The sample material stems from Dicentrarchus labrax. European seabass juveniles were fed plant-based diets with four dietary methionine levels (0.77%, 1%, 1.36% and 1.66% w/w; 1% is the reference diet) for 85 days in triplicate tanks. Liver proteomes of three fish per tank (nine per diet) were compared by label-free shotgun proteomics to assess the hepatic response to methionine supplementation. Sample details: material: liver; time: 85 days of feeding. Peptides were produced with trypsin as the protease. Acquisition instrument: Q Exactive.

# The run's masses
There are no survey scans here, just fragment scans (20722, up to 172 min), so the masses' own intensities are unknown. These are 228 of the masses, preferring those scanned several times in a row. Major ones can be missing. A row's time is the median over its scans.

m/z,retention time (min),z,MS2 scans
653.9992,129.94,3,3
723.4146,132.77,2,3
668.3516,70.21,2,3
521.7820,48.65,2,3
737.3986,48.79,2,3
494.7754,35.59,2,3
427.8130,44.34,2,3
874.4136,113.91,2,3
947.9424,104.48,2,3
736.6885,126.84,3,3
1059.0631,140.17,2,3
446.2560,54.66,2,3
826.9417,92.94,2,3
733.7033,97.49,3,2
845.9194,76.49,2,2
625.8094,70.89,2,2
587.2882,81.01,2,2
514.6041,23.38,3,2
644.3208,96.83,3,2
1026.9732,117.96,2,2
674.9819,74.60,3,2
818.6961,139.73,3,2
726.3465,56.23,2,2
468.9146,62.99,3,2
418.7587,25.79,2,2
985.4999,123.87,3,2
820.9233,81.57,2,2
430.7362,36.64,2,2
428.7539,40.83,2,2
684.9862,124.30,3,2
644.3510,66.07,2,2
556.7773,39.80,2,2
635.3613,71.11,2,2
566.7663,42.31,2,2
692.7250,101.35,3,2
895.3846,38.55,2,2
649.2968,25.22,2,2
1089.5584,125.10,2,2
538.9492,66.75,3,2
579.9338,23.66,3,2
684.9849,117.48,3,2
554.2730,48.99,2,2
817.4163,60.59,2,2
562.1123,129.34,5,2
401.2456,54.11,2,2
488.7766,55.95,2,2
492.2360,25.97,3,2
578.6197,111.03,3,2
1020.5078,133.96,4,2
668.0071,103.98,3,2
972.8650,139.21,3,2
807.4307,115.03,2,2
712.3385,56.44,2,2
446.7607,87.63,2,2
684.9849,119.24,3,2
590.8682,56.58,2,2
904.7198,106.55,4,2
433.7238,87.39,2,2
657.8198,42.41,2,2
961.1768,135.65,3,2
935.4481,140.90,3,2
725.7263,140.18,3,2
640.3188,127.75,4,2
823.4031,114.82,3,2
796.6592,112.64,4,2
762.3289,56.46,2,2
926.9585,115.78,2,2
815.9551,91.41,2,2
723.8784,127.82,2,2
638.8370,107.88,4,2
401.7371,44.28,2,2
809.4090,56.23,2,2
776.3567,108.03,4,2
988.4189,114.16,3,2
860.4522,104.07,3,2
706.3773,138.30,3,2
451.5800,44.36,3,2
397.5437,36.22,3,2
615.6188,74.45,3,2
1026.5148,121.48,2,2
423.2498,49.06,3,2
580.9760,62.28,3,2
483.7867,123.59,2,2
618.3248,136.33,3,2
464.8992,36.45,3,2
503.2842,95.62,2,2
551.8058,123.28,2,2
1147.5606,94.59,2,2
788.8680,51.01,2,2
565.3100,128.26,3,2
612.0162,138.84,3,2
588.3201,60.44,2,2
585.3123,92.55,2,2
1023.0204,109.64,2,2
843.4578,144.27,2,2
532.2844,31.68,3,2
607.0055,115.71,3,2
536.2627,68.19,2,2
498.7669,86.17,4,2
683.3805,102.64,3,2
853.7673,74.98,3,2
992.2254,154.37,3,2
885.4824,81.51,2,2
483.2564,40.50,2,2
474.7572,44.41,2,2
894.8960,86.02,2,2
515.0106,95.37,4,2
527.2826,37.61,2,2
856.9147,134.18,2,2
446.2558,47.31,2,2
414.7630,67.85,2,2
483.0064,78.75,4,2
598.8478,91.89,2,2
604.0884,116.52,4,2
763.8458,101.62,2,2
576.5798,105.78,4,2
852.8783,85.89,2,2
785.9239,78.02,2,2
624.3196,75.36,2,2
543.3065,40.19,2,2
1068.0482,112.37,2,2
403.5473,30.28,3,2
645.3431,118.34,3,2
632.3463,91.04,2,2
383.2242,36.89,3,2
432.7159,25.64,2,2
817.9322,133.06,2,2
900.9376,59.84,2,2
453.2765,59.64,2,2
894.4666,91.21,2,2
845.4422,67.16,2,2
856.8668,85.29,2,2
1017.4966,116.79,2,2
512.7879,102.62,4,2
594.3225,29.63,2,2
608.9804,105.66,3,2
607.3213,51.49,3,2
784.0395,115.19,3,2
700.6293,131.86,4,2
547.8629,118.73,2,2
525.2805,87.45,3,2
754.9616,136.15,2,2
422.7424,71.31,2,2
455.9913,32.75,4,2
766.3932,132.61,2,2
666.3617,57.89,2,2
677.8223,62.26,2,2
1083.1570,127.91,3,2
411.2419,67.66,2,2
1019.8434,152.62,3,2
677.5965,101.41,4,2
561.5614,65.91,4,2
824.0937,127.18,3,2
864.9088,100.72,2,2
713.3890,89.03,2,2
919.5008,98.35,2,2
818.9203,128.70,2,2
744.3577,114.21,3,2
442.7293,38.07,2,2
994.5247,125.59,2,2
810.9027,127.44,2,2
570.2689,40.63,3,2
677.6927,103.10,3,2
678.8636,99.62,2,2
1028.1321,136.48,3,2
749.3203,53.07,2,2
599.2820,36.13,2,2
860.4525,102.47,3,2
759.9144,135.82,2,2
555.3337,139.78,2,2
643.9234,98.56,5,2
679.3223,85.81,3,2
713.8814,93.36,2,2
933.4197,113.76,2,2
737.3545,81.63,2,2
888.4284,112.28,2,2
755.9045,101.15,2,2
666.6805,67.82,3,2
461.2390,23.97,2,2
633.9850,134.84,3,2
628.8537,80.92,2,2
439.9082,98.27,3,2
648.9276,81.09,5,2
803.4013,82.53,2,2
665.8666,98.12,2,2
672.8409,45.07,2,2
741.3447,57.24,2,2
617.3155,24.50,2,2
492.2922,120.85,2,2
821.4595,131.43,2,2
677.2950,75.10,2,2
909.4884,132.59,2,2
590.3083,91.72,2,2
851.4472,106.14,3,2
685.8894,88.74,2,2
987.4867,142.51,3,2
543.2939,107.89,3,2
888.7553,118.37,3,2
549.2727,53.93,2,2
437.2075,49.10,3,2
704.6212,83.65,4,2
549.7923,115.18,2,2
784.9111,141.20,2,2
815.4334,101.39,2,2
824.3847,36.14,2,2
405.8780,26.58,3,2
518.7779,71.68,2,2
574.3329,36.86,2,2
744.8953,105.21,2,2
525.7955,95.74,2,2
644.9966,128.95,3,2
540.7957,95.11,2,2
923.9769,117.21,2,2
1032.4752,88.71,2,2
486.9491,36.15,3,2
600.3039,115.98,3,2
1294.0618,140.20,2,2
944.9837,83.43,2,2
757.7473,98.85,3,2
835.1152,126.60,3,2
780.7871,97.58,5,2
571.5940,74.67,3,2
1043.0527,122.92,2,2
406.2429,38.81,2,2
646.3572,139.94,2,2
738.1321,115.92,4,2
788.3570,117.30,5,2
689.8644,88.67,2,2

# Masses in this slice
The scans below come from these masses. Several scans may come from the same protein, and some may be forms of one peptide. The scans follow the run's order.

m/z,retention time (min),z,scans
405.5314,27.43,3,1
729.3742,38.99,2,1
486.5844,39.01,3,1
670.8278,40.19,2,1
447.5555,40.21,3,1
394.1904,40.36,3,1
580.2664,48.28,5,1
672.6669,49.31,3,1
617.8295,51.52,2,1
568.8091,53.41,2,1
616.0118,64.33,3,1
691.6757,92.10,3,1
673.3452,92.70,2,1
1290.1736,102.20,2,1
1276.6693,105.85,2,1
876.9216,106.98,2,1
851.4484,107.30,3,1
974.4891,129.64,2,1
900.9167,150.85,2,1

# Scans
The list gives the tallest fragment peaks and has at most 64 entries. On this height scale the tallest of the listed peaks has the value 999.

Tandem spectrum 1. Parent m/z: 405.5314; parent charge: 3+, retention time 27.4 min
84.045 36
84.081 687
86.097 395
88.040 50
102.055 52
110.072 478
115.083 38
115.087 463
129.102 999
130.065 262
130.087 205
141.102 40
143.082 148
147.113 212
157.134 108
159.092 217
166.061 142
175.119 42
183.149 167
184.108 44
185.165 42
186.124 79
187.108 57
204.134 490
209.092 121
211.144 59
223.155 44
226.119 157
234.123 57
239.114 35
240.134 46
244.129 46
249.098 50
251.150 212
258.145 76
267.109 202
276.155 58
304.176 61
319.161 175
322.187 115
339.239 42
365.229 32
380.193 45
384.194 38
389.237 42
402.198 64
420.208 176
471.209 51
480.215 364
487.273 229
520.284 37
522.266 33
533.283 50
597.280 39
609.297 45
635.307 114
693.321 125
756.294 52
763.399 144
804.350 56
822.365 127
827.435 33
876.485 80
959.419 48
Matched peaks:
m/z 147.11: y1
m/z 204.13: y2
m/z 319.16: y3
m/z 420.21: y4
m/z 693.32: y6
m/z 822.37: y7
m/z 959.42: y8
m/z 480.22: y8++
m/z 143.08: b2
m/z 522.27: b5
m/z 609.30: b6
m/z 129.10: y1-H2O
m/z 130.09: y1-NH3
m/z 186.12: y2-H2O
m/z 187.11: y2-NH3
m/z 402.20: y4-H2O
m/z 804.35: y7-H2O
m/z 471.21: y8-H2O++
m/z 115.09: a2
m/z 223.16: internal-IH-CO
m/z 239.11: internal-HE-CO
m/z 249.10: internal-HE-H2O
m/z 251.15: internal-IH
m/z 267.11: internal-HE
m/z 322.19: internal-AIH
m/z 380.19: internal-IHE
m/z 84.05: Imm-E-H2O
m/z 84.08: Imm-K-NH3
m/z 86.10: Imm-L/I
m/z 88.04: Imm-D
m/z 102.06: Imm-E
m/z 110.07: Imm-H
m/z 159.09: Imm-W
Ranked matches:
1. AAIHESWTDGK, 0.99
From: Actinin alpha 4 (actn4, A0A8C4H868)

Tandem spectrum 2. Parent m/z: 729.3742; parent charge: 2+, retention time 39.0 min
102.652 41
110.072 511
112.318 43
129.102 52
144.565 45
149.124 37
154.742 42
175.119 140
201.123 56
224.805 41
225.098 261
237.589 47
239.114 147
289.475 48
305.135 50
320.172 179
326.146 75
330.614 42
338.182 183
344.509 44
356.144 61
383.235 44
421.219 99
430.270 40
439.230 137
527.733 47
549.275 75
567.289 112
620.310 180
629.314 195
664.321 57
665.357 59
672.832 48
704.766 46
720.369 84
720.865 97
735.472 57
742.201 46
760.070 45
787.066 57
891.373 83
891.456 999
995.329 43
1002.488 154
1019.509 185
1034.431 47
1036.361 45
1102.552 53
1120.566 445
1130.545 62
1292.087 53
Matched peaks:
m/z 175.12: y1
m/z 665.36: y5
m/z 891.46: y7
m/z 1019.51: y8
m/z 1120.57: y9
m/z 629.31: y10++
m/z 672.83: y11++
m/z 201.12: b2
m/z 338.18: b3
m/z 439.23: b4
m/z 567.29: b5
m/z 1002.49: y8-NH3
m/z 1102.55: y9-H2O
m/z 620.31: y10-H2O++
m/z 664.32: y11-NH3++
m/z 320.17: b3-H2O
m/z 421.22: b4-H2O
m/z 549.28: b5-H2O
m/z 720.37: prec-H2O++
m/z 720.87: prec-NH3++
m/z 225.10: internal-SH
m/z 239.11: internal-HT
m/z 326.15: internal-SHT
m/z 356.14: internal-PEE
m/z 110.07: Imm-H
Ranked matches:
1. ISHTQPEEITFR, 0.99
From: NTR domain-containing protein (A0A8C4F0G1)

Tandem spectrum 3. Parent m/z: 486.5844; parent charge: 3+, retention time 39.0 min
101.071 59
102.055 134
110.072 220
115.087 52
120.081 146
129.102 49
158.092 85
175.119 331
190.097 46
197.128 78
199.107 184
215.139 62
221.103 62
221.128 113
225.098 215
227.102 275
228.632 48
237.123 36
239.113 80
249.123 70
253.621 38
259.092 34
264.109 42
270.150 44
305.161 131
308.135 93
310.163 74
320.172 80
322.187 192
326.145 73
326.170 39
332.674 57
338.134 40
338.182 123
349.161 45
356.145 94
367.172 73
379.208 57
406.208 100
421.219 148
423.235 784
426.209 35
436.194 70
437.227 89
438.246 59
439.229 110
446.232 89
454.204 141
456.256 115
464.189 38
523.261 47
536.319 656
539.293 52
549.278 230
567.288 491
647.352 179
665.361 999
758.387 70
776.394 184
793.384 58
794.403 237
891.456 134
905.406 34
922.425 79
Same neutral mass as scan 2, in a different charge state and at about the same time. The peaks in common include that scan's b3, b4, b5, y1, y5 and y7.
Matched peaks:
m/z 175.12: y1
m/z 322.19: y2
m/z 423.24: y3
m/z 536.32: y4
m/z 665.36: y5
m/z 794.40: y6
m/z 891.46: y7
m/z 446.23: y7++
m/z 338.18: b3
m/z 439.23: b4
m/z 567.29: b5
m/z 332.67: b6++
m/z 793.38: b7
m/z 922.43: b8
m/z 158.09: y1-NH3
m/z 305.16: y2-NH3
m/z 406.21: y3-NH3
m/z 647.35: y5-H2O
m/z 776.39: y6-H2O
m/z 437.23: y7-H2O++
m/z 320.17: b3-H2O
m/z 421.22: b4-H2O
m/z 549.28: b5-H2O
m/z 905.41: b8-NH3
m/z 539.29: a5
m/z 197.13: internal-IT-H2O
m/z 199.11: internal-PE-CO
m/z 215.14: internal-IT
m/z 221.10: internal-HT-H2O
m/z 221.13: internal-TF-CO
m/z 225.10: internal-SH
m/z 227.10: internal-PE
m/z 239.11: internal-HT
m/z 249.12: internal-TF
m/z 259.09: internal-EE
m/z 308.14: internal-SHT-H2O
m/z 326.15: internal-SHT
m/z 338.13: internal-PEE-H2O
m/z 349.16: internal-HTQ-H2O
m/z 356.15: internal-PEE
m/z 367.17: internal-HTQ
m/z 454.20: internal-SHTQ
m/z 101.07: Imm-Q
m/z 102.06: Imm-E
m/z 110.07: Imm-H
m/z 120.08: Imm-F
Ranked matches:
1. ISHTQPEEITFR, 0.99
From: NTR domain-containing protein (A0A8C4F0G1)

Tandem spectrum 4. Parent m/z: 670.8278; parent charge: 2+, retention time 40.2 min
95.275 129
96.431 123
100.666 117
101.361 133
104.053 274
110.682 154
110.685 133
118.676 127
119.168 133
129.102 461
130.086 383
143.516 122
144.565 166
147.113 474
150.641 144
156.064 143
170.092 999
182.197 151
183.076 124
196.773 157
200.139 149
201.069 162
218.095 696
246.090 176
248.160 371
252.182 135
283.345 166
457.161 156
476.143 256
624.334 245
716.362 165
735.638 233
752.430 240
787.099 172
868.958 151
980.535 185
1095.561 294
Matched peaks:
m/z 147.11: y1
m/z 248.16: y2
m/z 624.33: y5
m/z 752.43: y6
m/z 980.54: y8
m/z 1095.56: y9
m/z 246.09: b2
m/z 476.14: b4
m/z 129.10: y1-H2O
m/z 130.09: y1-NH3
m/z 218.10: a2
m/z 104.05: Imm-M
Ranked matches:
1. NMDDIKNVYTK, 0.99
From: Ba1 globin, like (hbba1, A0A8C4DPK7)

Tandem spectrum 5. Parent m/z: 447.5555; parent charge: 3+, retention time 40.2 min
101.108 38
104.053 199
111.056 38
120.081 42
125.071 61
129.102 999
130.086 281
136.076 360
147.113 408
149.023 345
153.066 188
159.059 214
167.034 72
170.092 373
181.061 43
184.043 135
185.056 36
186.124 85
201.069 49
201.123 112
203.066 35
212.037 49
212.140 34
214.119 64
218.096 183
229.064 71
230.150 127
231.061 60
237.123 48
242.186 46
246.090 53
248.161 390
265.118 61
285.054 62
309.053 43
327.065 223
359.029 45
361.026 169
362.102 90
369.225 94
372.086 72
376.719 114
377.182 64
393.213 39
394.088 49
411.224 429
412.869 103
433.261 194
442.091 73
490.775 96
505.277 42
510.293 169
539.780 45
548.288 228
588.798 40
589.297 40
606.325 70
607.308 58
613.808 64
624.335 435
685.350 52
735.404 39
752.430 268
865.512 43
The same neutral mass as scan 4, in a different charge state and at about the same time. Recurring here: that scan's b2, y1, y2, y5 and y6.
Matched peaks:
m/z 147.11: y1
m/z 248.16: y2
m/z 411.22: y3
m/z 510.29: y4
m/z 624.34: y5
m/z 752.43: y6
m/z 376.72: y6++
m/z 865.51: y7
m/z 433.26: y7++
m/z 490.78: y8++
m/z 548.29: y9++
m/z 613.81: y10++
m/z 246.09: b2
m/z 129.10: y1-H2O
m/z 130.09: y1-NH3
m/z 230.15: y2-H2O
m/z 393.21: y3-H2O
m/z 606.33: y5-H2O
m/z 607.31: y5-NH3
m/z 735.40: y6-NH3
m/z 539.78: y9-NH3++
m/z 229.06: b2-NH3
m/z 218.10: a2
m/z 186.12: internal-NV-CO
m/z 203.07: internal-DD-CO
m/z 214.12: internal-NV
m/z 231.06: internal-DD
m/z 237.12: internal-YT-CO
m/z 242.19: internal-IK
m/z 265.12: internal-YT
m/z 362.10: internal-MDD
m/z 377.18: internal-NVY
m/z 505.28: internal-KNVY
m/z 101.11: Imm-K
m/z 104.05: Imm-M
m/z 136.08: Imm-Y
Ranked matches:
1. NMDDIKNVYTK, 0.99
From: Ba1 globin, like (hbba1, A0A8C4DPK7)

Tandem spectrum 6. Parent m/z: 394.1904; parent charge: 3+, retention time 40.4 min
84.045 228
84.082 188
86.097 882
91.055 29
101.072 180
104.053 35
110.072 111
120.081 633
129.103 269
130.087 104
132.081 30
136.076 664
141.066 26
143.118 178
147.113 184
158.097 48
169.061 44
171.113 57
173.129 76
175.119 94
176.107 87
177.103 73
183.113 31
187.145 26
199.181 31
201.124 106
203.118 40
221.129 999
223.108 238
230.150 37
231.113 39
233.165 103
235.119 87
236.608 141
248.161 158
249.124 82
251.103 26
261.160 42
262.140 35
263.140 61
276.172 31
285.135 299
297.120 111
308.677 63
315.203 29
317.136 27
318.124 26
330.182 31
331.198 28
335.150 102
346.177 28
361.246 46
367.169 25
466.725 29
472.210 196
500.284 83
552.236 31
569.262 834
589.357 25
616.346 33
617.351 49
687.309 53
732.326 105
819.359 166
Matched peaks:
m/z 175.12: y1
m/z 335.15: y2
m/z 472.21: y3
m/z 236.61: y3++
m/z 569.26: y4
m/z 285.14: y4++
m/z 732.33: y5
m/z 819.36: y6
m/z 466.73: y7++
m/z 249.12: b2
m/z 318.12: y2-NH3
m/z 552.24: y4-NH3
m/z 231.11: b2-H2O
m/z 221.13: a2
m/z 173.13: internal-LS-CO
m/z 183.11: internal-LS-H2O
m/z 201.12: internal-LS
m/z 223.11: internal-SY-CO
m/z 233.17: internal-FL-CO
m/z 235.12: internal-PH
m/z 251.10: internal-SY
m/z 261.16: internal-FL
m/z 86.10: Imm-L/I
m/z 110.07: Imm-H
m/z 120.08: Imm-F
m/z 136.08: Imm-Y
Ranked matches:
1. TFLSYPHC[Carbamidomethyl]R, 0.99
From: NTR domain-containing protein (A0A8C4F0G1)

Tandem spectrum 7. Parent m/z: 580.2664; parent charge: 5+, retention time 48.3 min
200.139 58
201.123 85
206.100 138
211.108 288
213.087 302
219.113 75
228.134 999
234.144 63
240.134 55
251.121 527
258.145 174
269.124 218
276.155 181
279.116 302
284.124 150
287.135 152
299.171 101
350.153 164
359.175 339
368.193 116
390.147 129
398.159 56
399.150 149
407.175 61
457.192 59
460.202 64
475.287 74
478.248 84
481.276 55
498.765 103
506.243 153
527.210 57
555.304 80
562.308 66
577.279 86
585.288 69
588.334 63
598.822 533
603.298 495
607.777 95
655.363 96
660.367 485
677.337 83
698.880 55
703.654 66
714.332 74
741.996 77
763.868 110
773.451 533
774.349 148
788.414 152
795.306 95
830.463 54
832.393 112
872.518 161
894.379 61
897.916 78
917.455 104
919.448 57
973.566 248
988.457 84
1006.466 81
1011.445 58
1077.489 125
Matched peaks:
m/z 276.16: y2
m/z 603.30: y5
m/z 788.41: y7
m/z 917.46: y8
m/z 1077.49: y9
m/z 607.78: y10++
m/z 714.33: y12++
m/z 763.87: y13++
m/z 832.39: y14++
m/z 897.92: y15++
m/z 703.65: y18+++
m/z 742.00: y19+++
m/z 774.35: y20+++
m/z 228.13: b2
m/z 359.18: b3
m/z 506.24: b4
m/z 577.28: b5
m/z 258.15: y2-H2O
m/z 585.29: y5-H2O
m/z 211.11: b2-NH3
m/z 200.14: a2
m/z 478.25: a4
m/z 284.12: internal-APD
m/z 350.15: internal-MFA
m/z 399.15: internal-PDAD
m/z 407.18: internal-QMF
m/z 457.19: internal-PTEE
m/z 527.21: internal-PDADQ
Ranked matches:
1. VQMFAPDADQMHVVNHC[Carbamidomethyl]EGKPTEEK, 0.99
From: Si:ch211-153b23.5 (A0A8C4EHH5)

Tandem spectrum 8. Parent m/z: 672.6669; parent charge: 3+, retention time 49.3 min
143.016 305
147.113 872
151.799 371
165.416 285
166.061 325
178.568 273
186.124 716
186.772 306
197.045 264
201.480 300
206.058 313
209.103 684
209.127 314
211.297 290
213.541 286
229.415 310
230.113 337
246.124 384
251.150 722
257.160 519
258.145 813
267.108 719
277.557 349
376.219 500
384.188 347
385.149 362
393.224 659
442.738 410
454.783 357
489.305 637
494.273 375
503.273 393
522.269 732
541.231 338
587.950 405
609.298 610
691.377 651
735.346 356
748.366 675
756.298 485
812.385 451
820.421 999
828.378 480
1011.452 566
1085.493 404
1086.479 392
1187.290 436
Against scan 1, this peptide measures about 801.41 Da heavier. The peaks in common include scan 1's b5, b6 and y1.
Matched peaks:
m/z 147.11: y1
m/z 376.22: y3
m/z 489.31: y4
m/z 691.38: y6
m/z 820.42: y7
m/z 503.27: y9++
m/z 812.39: y14++
m/z 393.22: b4
m/z 522.27: b5
m/z 609.30: b6
m/z 1011.45: b9
m/z 257.16: y2-H2O
m/z 258.15: y2-NH3
m/z 494.27: y9-H2O++
Ranked matches:
1. AAIHESWTDGKEAMLTQK, 0.99
From: Actinin alpha 4 (actn4, A0A8C4H868)

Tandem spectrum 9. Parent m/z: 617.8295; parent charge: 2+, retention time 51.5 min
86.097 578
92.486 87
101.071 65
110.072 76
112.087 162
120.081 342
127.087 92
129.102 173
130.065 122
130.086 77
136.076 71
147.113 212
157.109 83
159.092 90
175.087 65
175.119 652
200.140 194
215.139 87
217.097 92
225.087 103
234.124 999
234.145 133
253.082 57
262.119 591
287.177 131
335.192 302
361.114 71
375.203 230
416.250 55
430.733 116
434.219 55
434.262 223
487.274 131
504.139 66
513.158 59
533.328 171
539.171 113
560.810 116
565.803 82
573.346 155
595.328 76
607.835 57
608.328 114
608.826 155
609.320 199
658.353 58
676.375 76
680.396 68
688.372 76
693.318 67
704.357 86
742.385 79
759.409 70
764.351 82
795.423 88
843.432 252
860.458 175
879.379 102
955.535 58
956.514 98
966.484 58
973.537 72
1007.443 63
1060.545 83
Matched peaks:
m/z 175.12: y1
m/z 573.35: y4
m/z 688.37: y5
m/z 759.41: y6
m/z 860.46: y7
m/z 430.73: y7++
m/z 973.54: y8
m/z 487.27: y8++
m/z 560.81: y9++
m/z 262.12: b2
m/z 375.20: b3
m/z 1060.55: b9
m/z 157.11: y1-H2O
m/z 742.39: y6-NH3
m/z 843.43: y7-NH3
m/z 955.54: y8-H2O
m/z 956.51: y8-NH3
m/z 234.12: a2
m/z 608.83: prec-H2O++
m/z 609.32: prec-NH3++
m/z 215.14: internal-IT
m/z 86.10: Imm-L/I
m/z 112.09: Imm-R-NH3
m/z 120.08: Imm-F
Ranked matches:
1. NFITADELRR, 0.99
From: Actinin alpha 4 (actn4, A0A8C4H868)
Likely co-fragmented peptide: NLQDAMQVC[Carbamidomethyl]R, 2+, precursor 617.79. Ions: y3 434.22, y5 693.32, y6 764.35, y7 879.38, y8 1007.44

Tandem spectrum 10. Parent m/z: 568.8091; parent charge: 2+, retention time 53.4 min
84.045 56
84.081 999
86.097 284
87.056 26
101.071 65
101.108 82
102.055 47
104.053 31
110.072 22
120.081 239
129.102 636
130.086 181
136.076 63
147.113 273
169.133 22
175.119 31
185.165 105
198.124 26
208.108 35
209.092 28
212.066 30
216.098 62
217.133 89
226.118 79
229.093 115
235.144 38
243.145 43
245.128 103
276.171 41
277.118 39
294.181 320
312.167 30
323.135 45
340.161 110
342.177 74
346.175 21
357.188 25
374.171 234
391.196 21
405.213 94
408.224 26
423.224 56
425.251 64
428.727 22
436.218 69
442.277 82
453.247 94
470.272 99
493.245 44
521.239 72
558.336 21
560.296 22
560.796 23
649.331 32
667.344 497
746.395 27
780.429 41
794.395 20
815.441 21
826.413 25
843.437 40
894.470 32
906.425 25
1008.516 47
Matched peaks:
m/z 147.11: y1
m/z 294.18: y2
m/z 423.22: y3
m/z 667.34: y5
m/z 780.43: y6
m/z 894.47: y7
m/z 1008.52: y8
m/z 243.15: b2
m/z 357.19: b3
m/z 470.27: b4
m/z 843.44: b7
m/z 129.10: y1-H2O
m/z 130.09: y1-NH3
m/z 276.17: y2-H2O
m/z 405.21: y3-H2O
m/z 649.33: y5-H2O
m/z 226.12: b2-NH3
m/z 340.16: b3-NH3
m/z 453.25: b4-NH3
m/z 826.41: b7-NH3
m/z 101.11: a1
m/z 442.28: a4
m/z 815.44: a7
m/z 560.30: prec-NH3++
m/z 217.13: internal-PF-CO
m/z 229.09: internal-NN
m/z 245.13: internal-PF
m/z 277.12: internal-FE
m/z 342.18: internal-NNI
m/z 374.17: internal-PFE
m/z 521.24: internal-PFEF
m/z 84.05: Imm-E-H2O
m/z 84.08: Imm-K-NH3
m/z 86.10: Imm-L/I
m/z 87.06: Imm-N
m/z 102.06: Imm-E
m/z 120.08: Imm-F
m/z 560.80: prec-NH3++ isotope
Ranked matches:
1. KNNIPFEFK, 0.99
From: glutathione transferase (gstt1b, A0A8P4KIW5)

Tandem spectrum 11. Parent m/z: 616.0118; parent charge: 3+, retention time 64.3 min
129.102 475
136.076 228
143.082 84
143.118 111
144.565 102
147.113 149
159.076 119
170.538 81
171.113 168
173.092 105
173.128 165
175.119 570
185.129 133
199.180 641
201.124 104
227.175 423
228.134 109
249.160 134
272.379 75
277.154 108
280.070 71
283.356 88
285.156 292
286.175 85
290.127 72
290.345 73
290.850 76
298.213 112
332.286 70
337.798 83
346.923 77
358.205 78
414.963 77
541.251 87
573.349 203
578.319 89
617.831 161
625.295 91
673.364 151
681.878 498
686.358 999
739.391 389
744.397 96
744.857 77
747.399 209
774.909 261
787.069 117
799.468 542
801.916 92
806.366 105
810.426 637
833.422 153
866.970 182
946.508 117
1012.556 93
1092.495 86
Matched peaks:
m/z 175.12: y1
m/z 573.35: y4
m/z 617.83: y10++
m/z 681.88: y11++
m/z 739.39: y12++
m/z 774.91: y13++
m/z 810.43: y14++
m/z 866.97: y15++
m/z 578.32: y15+++
m/z 227.18: b2
m/z 298.21: b3
m/z 673.36: y11-NH3++
m/z 801.92: y14-NH3++
m/z 199.18: a2
m/z 143.08: internal-AA
m/z 173.09: internal-TA
m/z 185.13: internal-LA
m/z 286.18: internal-ITA
Ranked matches:
1. ILAADKNFITADELRR, 0.99
From: Actinin alpha 4 (actn4, A0A8C4H868)

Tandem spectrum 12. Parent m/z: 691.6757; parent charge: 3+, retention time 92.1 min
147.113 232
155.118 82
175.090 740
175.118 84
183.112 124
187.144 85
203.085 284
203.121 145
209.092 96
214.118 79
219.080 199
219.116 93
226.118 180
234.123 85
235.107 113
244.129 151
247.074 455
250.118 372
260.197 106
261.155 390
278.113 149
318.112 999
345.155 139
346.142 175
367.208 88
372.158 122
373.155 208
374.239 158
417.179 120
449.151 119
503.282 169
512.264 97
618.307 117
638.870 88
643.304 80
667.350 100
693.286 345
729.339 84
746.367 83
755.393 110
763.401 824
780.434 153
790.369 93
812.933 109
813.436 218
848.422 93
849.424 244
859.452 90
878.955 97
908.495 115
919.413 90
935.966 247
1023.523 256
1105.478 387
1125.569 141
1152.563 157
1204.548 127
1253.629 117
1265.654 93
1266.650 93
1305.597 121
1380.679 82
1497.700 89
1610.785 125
Matched peaks:
m/z 147.11: y1
m/z 261.16: y2
m/z 374.24: y3
m/z 503.28: y4
m/z 618.31: y5
m/z 746.37: y6
m/z 859.45: y7
m/z 763.40: y13++
m/z 812.93: y14++
m/z 935.97: y16++
m/z 203.09: b2
m/z 318.11: b3
m/z 449.15: b4
m/z 244.13: y2-NH3
m/z 729.34: y6-NH3
m/z 175.09: a2
m/z 219.08: internal-MD-CO
m/z 247.07: internal-MD
m/z 346.14: internal-DMV
m/z 667.35: internal-PLRDNA
Ranked matches:
1. AMDMVPLRDNALQDELNK, 0.99
From: Actinin alpha 4 (actn4, A0A8C4H868)

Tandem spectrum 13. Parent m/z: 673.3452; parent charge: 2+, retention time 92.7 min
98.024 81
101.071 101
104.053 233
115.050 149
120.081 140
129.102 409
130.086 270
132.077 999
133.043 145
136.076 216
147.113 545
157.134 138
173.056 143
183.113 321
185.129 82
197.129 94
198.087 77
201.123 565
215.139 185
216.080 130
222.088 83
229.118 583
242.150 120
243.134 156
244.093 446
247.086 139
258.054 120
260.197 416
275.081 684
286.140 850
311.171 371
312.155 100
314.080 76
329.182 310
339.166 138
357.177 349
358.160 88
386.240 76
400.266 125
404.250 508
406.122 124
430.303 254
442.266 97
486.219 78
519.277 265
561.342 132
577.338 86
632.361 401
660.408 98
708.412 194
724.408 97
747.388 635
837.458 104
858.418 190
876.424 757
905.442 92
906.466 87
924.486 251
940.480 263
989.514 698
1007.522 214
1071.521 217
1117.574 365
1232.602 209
Matched peaks:
m/z 147.11: y1
m/z 260.20: y2
m/z 404.25: y4
m/z 519.28: y5
m/z 632.36: y6
m/z 747.39: y7
m/z 876.42: y8
m/z 989.51: y9
m/z 1117.57: y11
m/z 1232.60: y12
m/z 229.12: b2
m/z 286.14: b3
m/z 357.18: b4
m/z 129.10: y1-H2O
m/z 130.09: y1-NH3
m/z 386.24: y4-H2O
m/z 858.42: y8-H2O
m/z 339.17: b4-H2O
m/z 201.12: a2
m/z 329.18: a4
m/z 157.13: internal-AL-CO
m/z 173.06: internal-DG
m/z 185.13: internal-AL
m/z 215.14: internal-LE-CO
m/z 242.15: internal-GAL
m/z 243.13: internal-LE
m/z 244.09: internal-DGA
m/z 358.16: internal-LED
Ranked matches:
1. LDGALEDLN[Deamidated]GSLK, 0.99
From: glutathione transferase (gstt1b, A0A8P4KIW5)

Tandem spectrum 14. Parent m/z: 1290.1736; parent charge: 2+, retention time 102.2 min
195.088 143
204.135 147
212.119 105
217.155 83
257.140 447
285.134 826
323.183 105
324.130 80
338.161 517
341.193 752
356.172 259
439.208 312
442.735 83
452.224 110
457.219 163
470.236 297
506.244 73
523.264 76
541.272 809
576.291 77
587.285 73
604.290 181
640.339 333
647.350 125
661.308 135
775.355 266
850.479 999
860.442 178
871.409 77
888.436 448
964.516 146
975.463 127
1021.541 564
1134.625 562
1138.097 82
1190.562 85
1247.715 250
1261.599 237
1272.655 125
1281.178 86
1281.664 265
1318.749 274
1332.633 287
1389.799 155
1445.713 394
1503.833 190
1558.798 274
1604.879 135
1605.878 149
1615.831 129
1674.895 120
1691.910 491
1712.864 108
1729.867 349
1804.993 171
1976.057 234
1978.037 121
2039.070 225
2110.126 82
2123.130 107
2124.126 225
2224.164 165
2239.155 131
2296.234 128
Matched peaks:
m/z 204.14: y2
m/z 341.19: y3
m/z 470.24: y4
m/z 541.27: y5
m/z 640.34: y6
m/z 850.48: y8
m/z 964.52: y9
m/z 1021.54: y10
m/z 1134.63: y11
m/z 1247.72: y12
m/z 1318.75: y13
m/z 1389.80: y14
m/z 1503.83: y15
m/z 1604.88: y16
m/z 1691.91: y17
m/z 1804.99: y18
m/z 1976.06: y20
m/z 2123.13: y21
m/z 2224.16: y22
m/z 285.13: b2
m/z 356.17: b3
m/z 457.22: b4
m/z 604.29: b5
m/z 661.31: b6
m/z 775.36: b7
m/z 888.44: b8
m/z 975.46: b9
m/z 1190.56: b11
m/z 1261.60: b12
m/z 1332.63: b13
m/z 1445.71: b14
m/z 1558.80: b15
m/z 1615.83: b16
m/z 1729.87: b17
m/z 2039.07: b20
m/z 2110.13: b21
m/z 2239.16: b22
m/z 323.18: y3-H2O
m/z 452.22: y4-H2O
m/z 523.26: y5-H2O
m/z 1674.90: y17-NH3
m/z 338.16: b3-H2O
m/z 439.21: b4-H2O
m/z 871.41: b8-NH3
m/z 257.14: a2
m/z 576.29: a5
m/z 860.44: a8
m/z 1281.18: prec-H2O++
m/z 1281.66: prec-NH3++
m/z 195.09: internal-HG
m/z 324.13: internal-EHG
m/z 647.35: internal-PLVAEH
m/z 1605.88: y16 isotope
m/z 2124.13: y21 isotope
Ranked matches:
1. HFATFGNLSTNAAILGNPLVAEHGK, 0.99
From: a variant or close relative of Ba1 globin, like (hbba1, A0A8C4DPK7)

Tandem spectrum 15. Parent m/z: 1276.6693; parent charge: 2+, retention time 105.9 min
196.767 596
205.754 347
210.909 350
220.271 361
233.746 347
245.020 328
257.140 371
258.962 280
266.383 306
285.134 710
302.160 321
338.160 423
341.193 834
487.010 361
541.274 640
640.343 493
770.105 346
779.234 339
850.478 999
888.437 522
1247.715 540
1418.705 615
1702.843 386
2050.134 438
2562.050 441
Matched peaks:
m/z 341.19: y3
m/z 541.27: y5
m/z 640.34: y6
m/z 850.48: y8
m/z 1247.72: y12
m/z 285.13: b2
m/z 888.44: b8
m/z 1418.71: b14
m/z 1702.84: b17
m/z 338.16: b3-H2O
m/z 257.14: a2
Ranked matches:
1. HFATFGNLSTSAAILGNPLVAEHGK, 0.90
From: Ba1 globin, like (hbba1, A0A8C4DPK7)

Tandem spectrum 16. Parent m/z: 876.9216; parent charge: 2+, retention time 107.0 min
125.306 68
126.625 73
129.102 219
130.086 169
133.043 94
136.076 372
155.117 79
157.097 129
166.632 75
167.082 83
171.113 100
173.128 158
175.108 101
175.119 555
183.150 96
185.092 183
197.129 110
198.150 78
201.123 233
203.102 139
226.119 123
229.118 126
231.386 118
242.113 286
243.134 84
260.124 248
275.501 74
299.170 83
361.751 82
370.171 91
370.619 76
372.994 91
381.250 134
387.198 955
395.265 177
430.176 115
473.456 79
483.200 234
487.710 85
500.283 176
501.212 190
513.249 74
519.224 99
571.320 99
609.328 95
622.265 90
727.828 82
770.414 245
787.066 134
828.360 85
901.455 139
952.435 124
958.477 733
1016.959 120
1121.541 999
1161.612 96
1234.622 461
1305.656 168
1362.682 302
Matched peaks:
m/z 175.12: y1
m/z 387.20: y3
m/z 500.28: y4
m/z 571.32: y5
m/z 770.41: y7
m/z 901.46: y8
m/z 958.48: y9
m/z 1121.54: y10
m/z 1234.62: y11
m/z 1305.66: y12
m/z 1362.68: y13
m/z 203.10: b2
m/z 260.12: b3
m/z 519.22: b6
m/z 370.17: y3-NH3
m/z 185.09: b2-H2O
m/z 242.11: b3-H2O
m/z 430.18: b5-H2O
m/z 501.21: b6-H2O
m/z 175.11: a2
m/z 136.08: Imm-Y
Ranked matches:
1. TTGMGAIYGMAQAIPDR, 0.99
From: sphinganine-1-phosphate aldolase (sgpl1, A0A8C4EHV6)

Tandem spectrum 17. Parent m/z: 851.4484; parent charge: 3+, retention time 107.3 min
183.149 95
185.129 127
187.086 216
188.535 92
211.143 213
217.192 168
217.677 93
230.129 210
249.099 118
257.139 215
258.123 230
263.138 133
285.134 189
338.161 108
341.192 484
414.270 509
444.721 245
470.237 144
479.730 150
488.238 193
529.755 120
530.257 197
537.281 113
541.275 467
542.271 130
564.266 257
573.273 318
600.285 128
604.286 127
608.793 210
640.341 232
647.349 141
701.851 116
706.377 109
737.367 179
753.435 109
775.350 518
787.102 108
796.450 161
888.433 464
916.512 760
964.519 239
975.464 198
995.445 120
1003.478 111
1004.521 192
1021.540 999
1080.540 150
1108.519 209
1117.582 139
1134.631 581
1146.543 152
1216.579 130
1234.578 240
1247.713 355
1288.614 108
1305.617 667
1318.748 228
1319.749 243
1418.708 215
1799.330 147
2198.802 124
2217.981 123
Same neutral mass as scan 15, in a different charge state. Shared peaks include that scan's b2, b8, b14, y3, y5, y6 and y12.
Matched peaks:
m/z 341.19: y3
m/z 470.24: y4
m/z 541.28: y5
m/z 640.34: y6
m/z 964.52: y9
m/z 1021.54: y10
m/z 1134.63: y11
m/z 1247.71: y12
m/z 1318.75: y13
m/z 285.13: b2
m/z 604.29: b5
m/z 775.35: b7
m/z 888.43: b8
m/z 444.72: b8++
m/z 975.46: b9
m/z 488.24: b9++
m/z 1234.58: b12
m/z 1305.62: b13
m/z 1418.71: b14
m/z 1004.52: y10-NH3
m/z 338.16: b3-H2O
m/z 479.73: b9-NH3++
m/z 529.76: b10-H2O++
m/z 573.27: b11-H2O++
m/z 1216.58: b12-H2O
m/z 608.79: b12-H2O++
m/z 257.14: a2
m/z 183.15: internal-PL-CO
m/z 185.13: internal-AI
m/z 211.14: internal-PL
m/z 647.35: internal-PLVAEH
m/z 1319.75: y13 isotope
Ranked matches:
1. HFATFGNLSTSAAILGNPLVAEHGK, 0.99
From: Ba1 globin, like (hbba1, A0A8C4DPK7)

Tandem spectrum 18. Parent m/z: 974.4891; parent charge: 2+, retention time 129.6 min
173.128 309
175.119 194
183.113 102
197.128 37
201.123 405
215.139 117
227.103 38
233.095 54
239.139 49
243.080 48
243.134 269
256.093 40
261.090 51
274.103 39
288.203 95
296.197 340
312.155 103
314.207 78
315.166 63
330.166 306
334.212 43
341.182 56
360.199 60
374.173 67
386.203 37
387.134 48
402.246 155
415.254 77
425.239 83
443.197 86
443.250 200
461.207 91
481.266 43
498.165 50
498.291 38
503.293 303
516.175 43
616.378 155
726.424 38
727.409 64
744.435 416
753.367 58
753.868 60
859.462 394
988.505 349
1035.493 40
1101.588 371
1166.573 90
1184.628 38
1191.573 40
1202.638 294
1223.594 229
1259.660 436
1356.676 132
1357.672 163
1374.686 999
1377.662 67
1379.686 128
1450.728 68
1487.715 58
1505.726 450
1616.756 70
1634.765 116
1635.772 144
Matched peaks:
m/z 175.12: y1
m/z 288.20: y2
m/z 402.25: y3
m/z 503.29: y4
m/z 616.38: y5
m/z 744.44: y6
m/z 859.46: y7
m/z 988.51: y8
m/z 1101.59: y9
m/z 1202.64: y10
m/z 1259.66: y11
m/z 1374.69: y12
m/z 1505.73: y13
m/z 753.37: y13++
m/z 1634.77: y14
m/z 201.12: b2
m/z 314.21: b3
m/z 443.25: b4
m/z 726.42: y6-H2O
m/z 727.41: y6-NH3
m/z 1184.63: y10-H2O
m/z 1356.68: y12-H2O
m/z 1487.72: y13-H2O
m/z 1616.76: y14-H2O
m/z 183.11: b2-H2O
m/z 296.20: b3-H2O
m/z 425.24: b4-H2O
m/z 173.13: a2
m/z 415.25: a4
m/z 197.13: internal-TL-H2O
m/z 215.14: internal-TL
m/z 233.10: internal-EM-CO
m/z 243.08: internal-EM-H2O
m/z 243.13: internal-IE
m/z 256.09: internal-N[Deamidated]GT-H2O
m/z 261.09: internal-EM
m/z 274.10: internal-N[Deamidated]GT
m/z 312.16: internal-SIE-H2O
m/z 330.17: internal-SIE
m/z 374.17: internal-IEM
m/z 461.21: internal-SIEM
m/z 753.87: y13++ isotope
m/z 1357.67: y12-H2O isotope
m/z 1635.77: y14 isotope
Ranked matches:
1. ISIEMN[Deamidated]GTLEDQLTNLR, 0.99
From: Actinin alpha 4 (actn4, A0A8C4H868)

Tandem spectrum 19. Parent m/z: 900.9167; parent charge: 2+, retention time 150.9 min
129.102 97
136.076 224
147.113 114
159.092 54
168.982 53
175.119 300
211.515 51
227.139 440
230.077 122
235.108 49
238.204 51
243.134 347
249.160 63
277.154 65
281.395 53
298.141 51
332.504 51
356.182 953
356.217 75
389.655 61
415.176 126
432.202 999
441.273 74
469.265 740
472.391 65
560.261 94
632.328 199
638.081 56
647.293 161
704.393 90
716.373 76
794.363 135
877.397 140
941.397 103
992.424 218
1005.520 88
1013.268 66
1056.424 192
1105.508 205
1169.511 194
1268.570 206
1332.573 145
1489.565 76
Matched peaks:
m/z 175.12: y1
m/z 432.20: y3
m/z 560.26: y4
m/z 647.29: y5
m/z 794.36: y6
m/z 941.40: y7
m/z 1056.42: y8
m/z 1169.51: y9
m/z 1332.57: y10
m/z 227.14: b2
m/z 356.18: b3
m/z 469.27: b4
m/z 632.33: b5
m/z 415.18: y3-NH3
m/z 877.40: y7-CH4SO
m/z 992.42: y8-CH4SO
m/z 1105.51: y9-CH4SO
m/z 1268.57: y10-CH4SO
m/z 441.27: a4
m/z 235.11: internal-FS
m/z 243.13: internal-LE
m/z 249.16: internal-LY-CO
m/z 277.15: internal-LY
m/z 356.22: internal-LEL
m/z 136.08: Imm-Y
Ranked matches:
1. [Acetyl]-ALELYLDM[Oxidation]FSQPC[Carbamidomethyl]R, 0.99
From: glutathione transferase (gstt1b, A0A8P4KIW5)

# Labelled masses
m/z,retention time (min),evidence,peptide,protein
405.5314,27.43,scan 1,AAIHESWTDGK,actn4
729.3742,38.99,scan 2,ISHTQPEEITFR,NTR domain-containing protein (A0A8C4F0G1)
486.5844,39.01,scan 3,ISHTQPEEITFR,NTR domain-containing protein (A0A8C4F0G1)
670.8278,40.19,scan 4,NMDDIKNVYTK,hbba1
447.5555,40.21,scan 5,NMDDIKNVYTK,hbba1
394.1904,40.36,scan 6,TFLSYPHC[Carbamidomethyl]R,NTR domain-containing protein (A0A8C4F0G1)
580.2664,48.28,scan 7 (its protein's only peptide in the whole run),VQMFAPDADQMHVVNHC[Carbamidomethyl]EGKPTEEK,Si:ch211-153b23.5 (A0A8C4EHH5) (rests on one peptide)
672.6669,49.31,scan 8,AAIHESWTDGKEAMLTQK,actn4
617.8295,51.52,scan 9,NFITADELRR,actn4
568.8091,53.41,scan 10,KNNIPFEFK,gstt1b
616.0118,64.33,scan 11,ILAADKNFITADELRR,actn4
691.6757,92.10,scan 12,AMDMVPLRDNALQDELNK,actn4
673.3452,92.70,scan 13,LDGALEDLN[Deamidated]GSLK,gstt1b
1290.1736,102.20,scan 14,HFATFGNLSTNAAILGNPLVAEHGK,a variant or close relative of hbba1
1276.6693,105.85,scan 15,HFATFGNLSTSAAILGNPLVAEHGK,hbba1
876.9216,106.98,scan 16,TTGMGAIYGMAQAIPDR,sgpl1
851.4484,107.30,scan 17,HFATFGNLSTSAAILGNPLVAEHGK,hbba1
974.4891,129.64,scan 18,ISIEMN[Deamidated]GTLEDQLTNLR,actn4
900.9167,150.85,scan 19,[Acetyl]-ALELYLDM[Oxidation]FSQPC[Carbamidomethyl]R,gstt1b

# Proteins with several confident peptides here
- Scans 1, 8, 9, 11, 12 and 18: 6 peptides of Actinin alpha 4 (actn4, A0A8C4H868). These scans cover residues 414-431, 618-635, 667-683 and 846-861 of its 903 residues.
- Scans 2, 3 and 6: 2 peptides of NTR domain-containing protein (A0A8C4F0G1). These scans cover residues 250-261 and 386-394 of its 425 residues.
- Scans 4, 5, 14, 15 and 17: 3 peptides of Ba1 globin, like (hbba1, A0A8C4DPK7) or of its close relatives.
- Scans 10, 13 and 19: 3 peptides of glutathione transferase (gstt1b, A0A8P4KIW5). These scans cover residues 2-15, 23-31 and 133-145 of its 241 residues.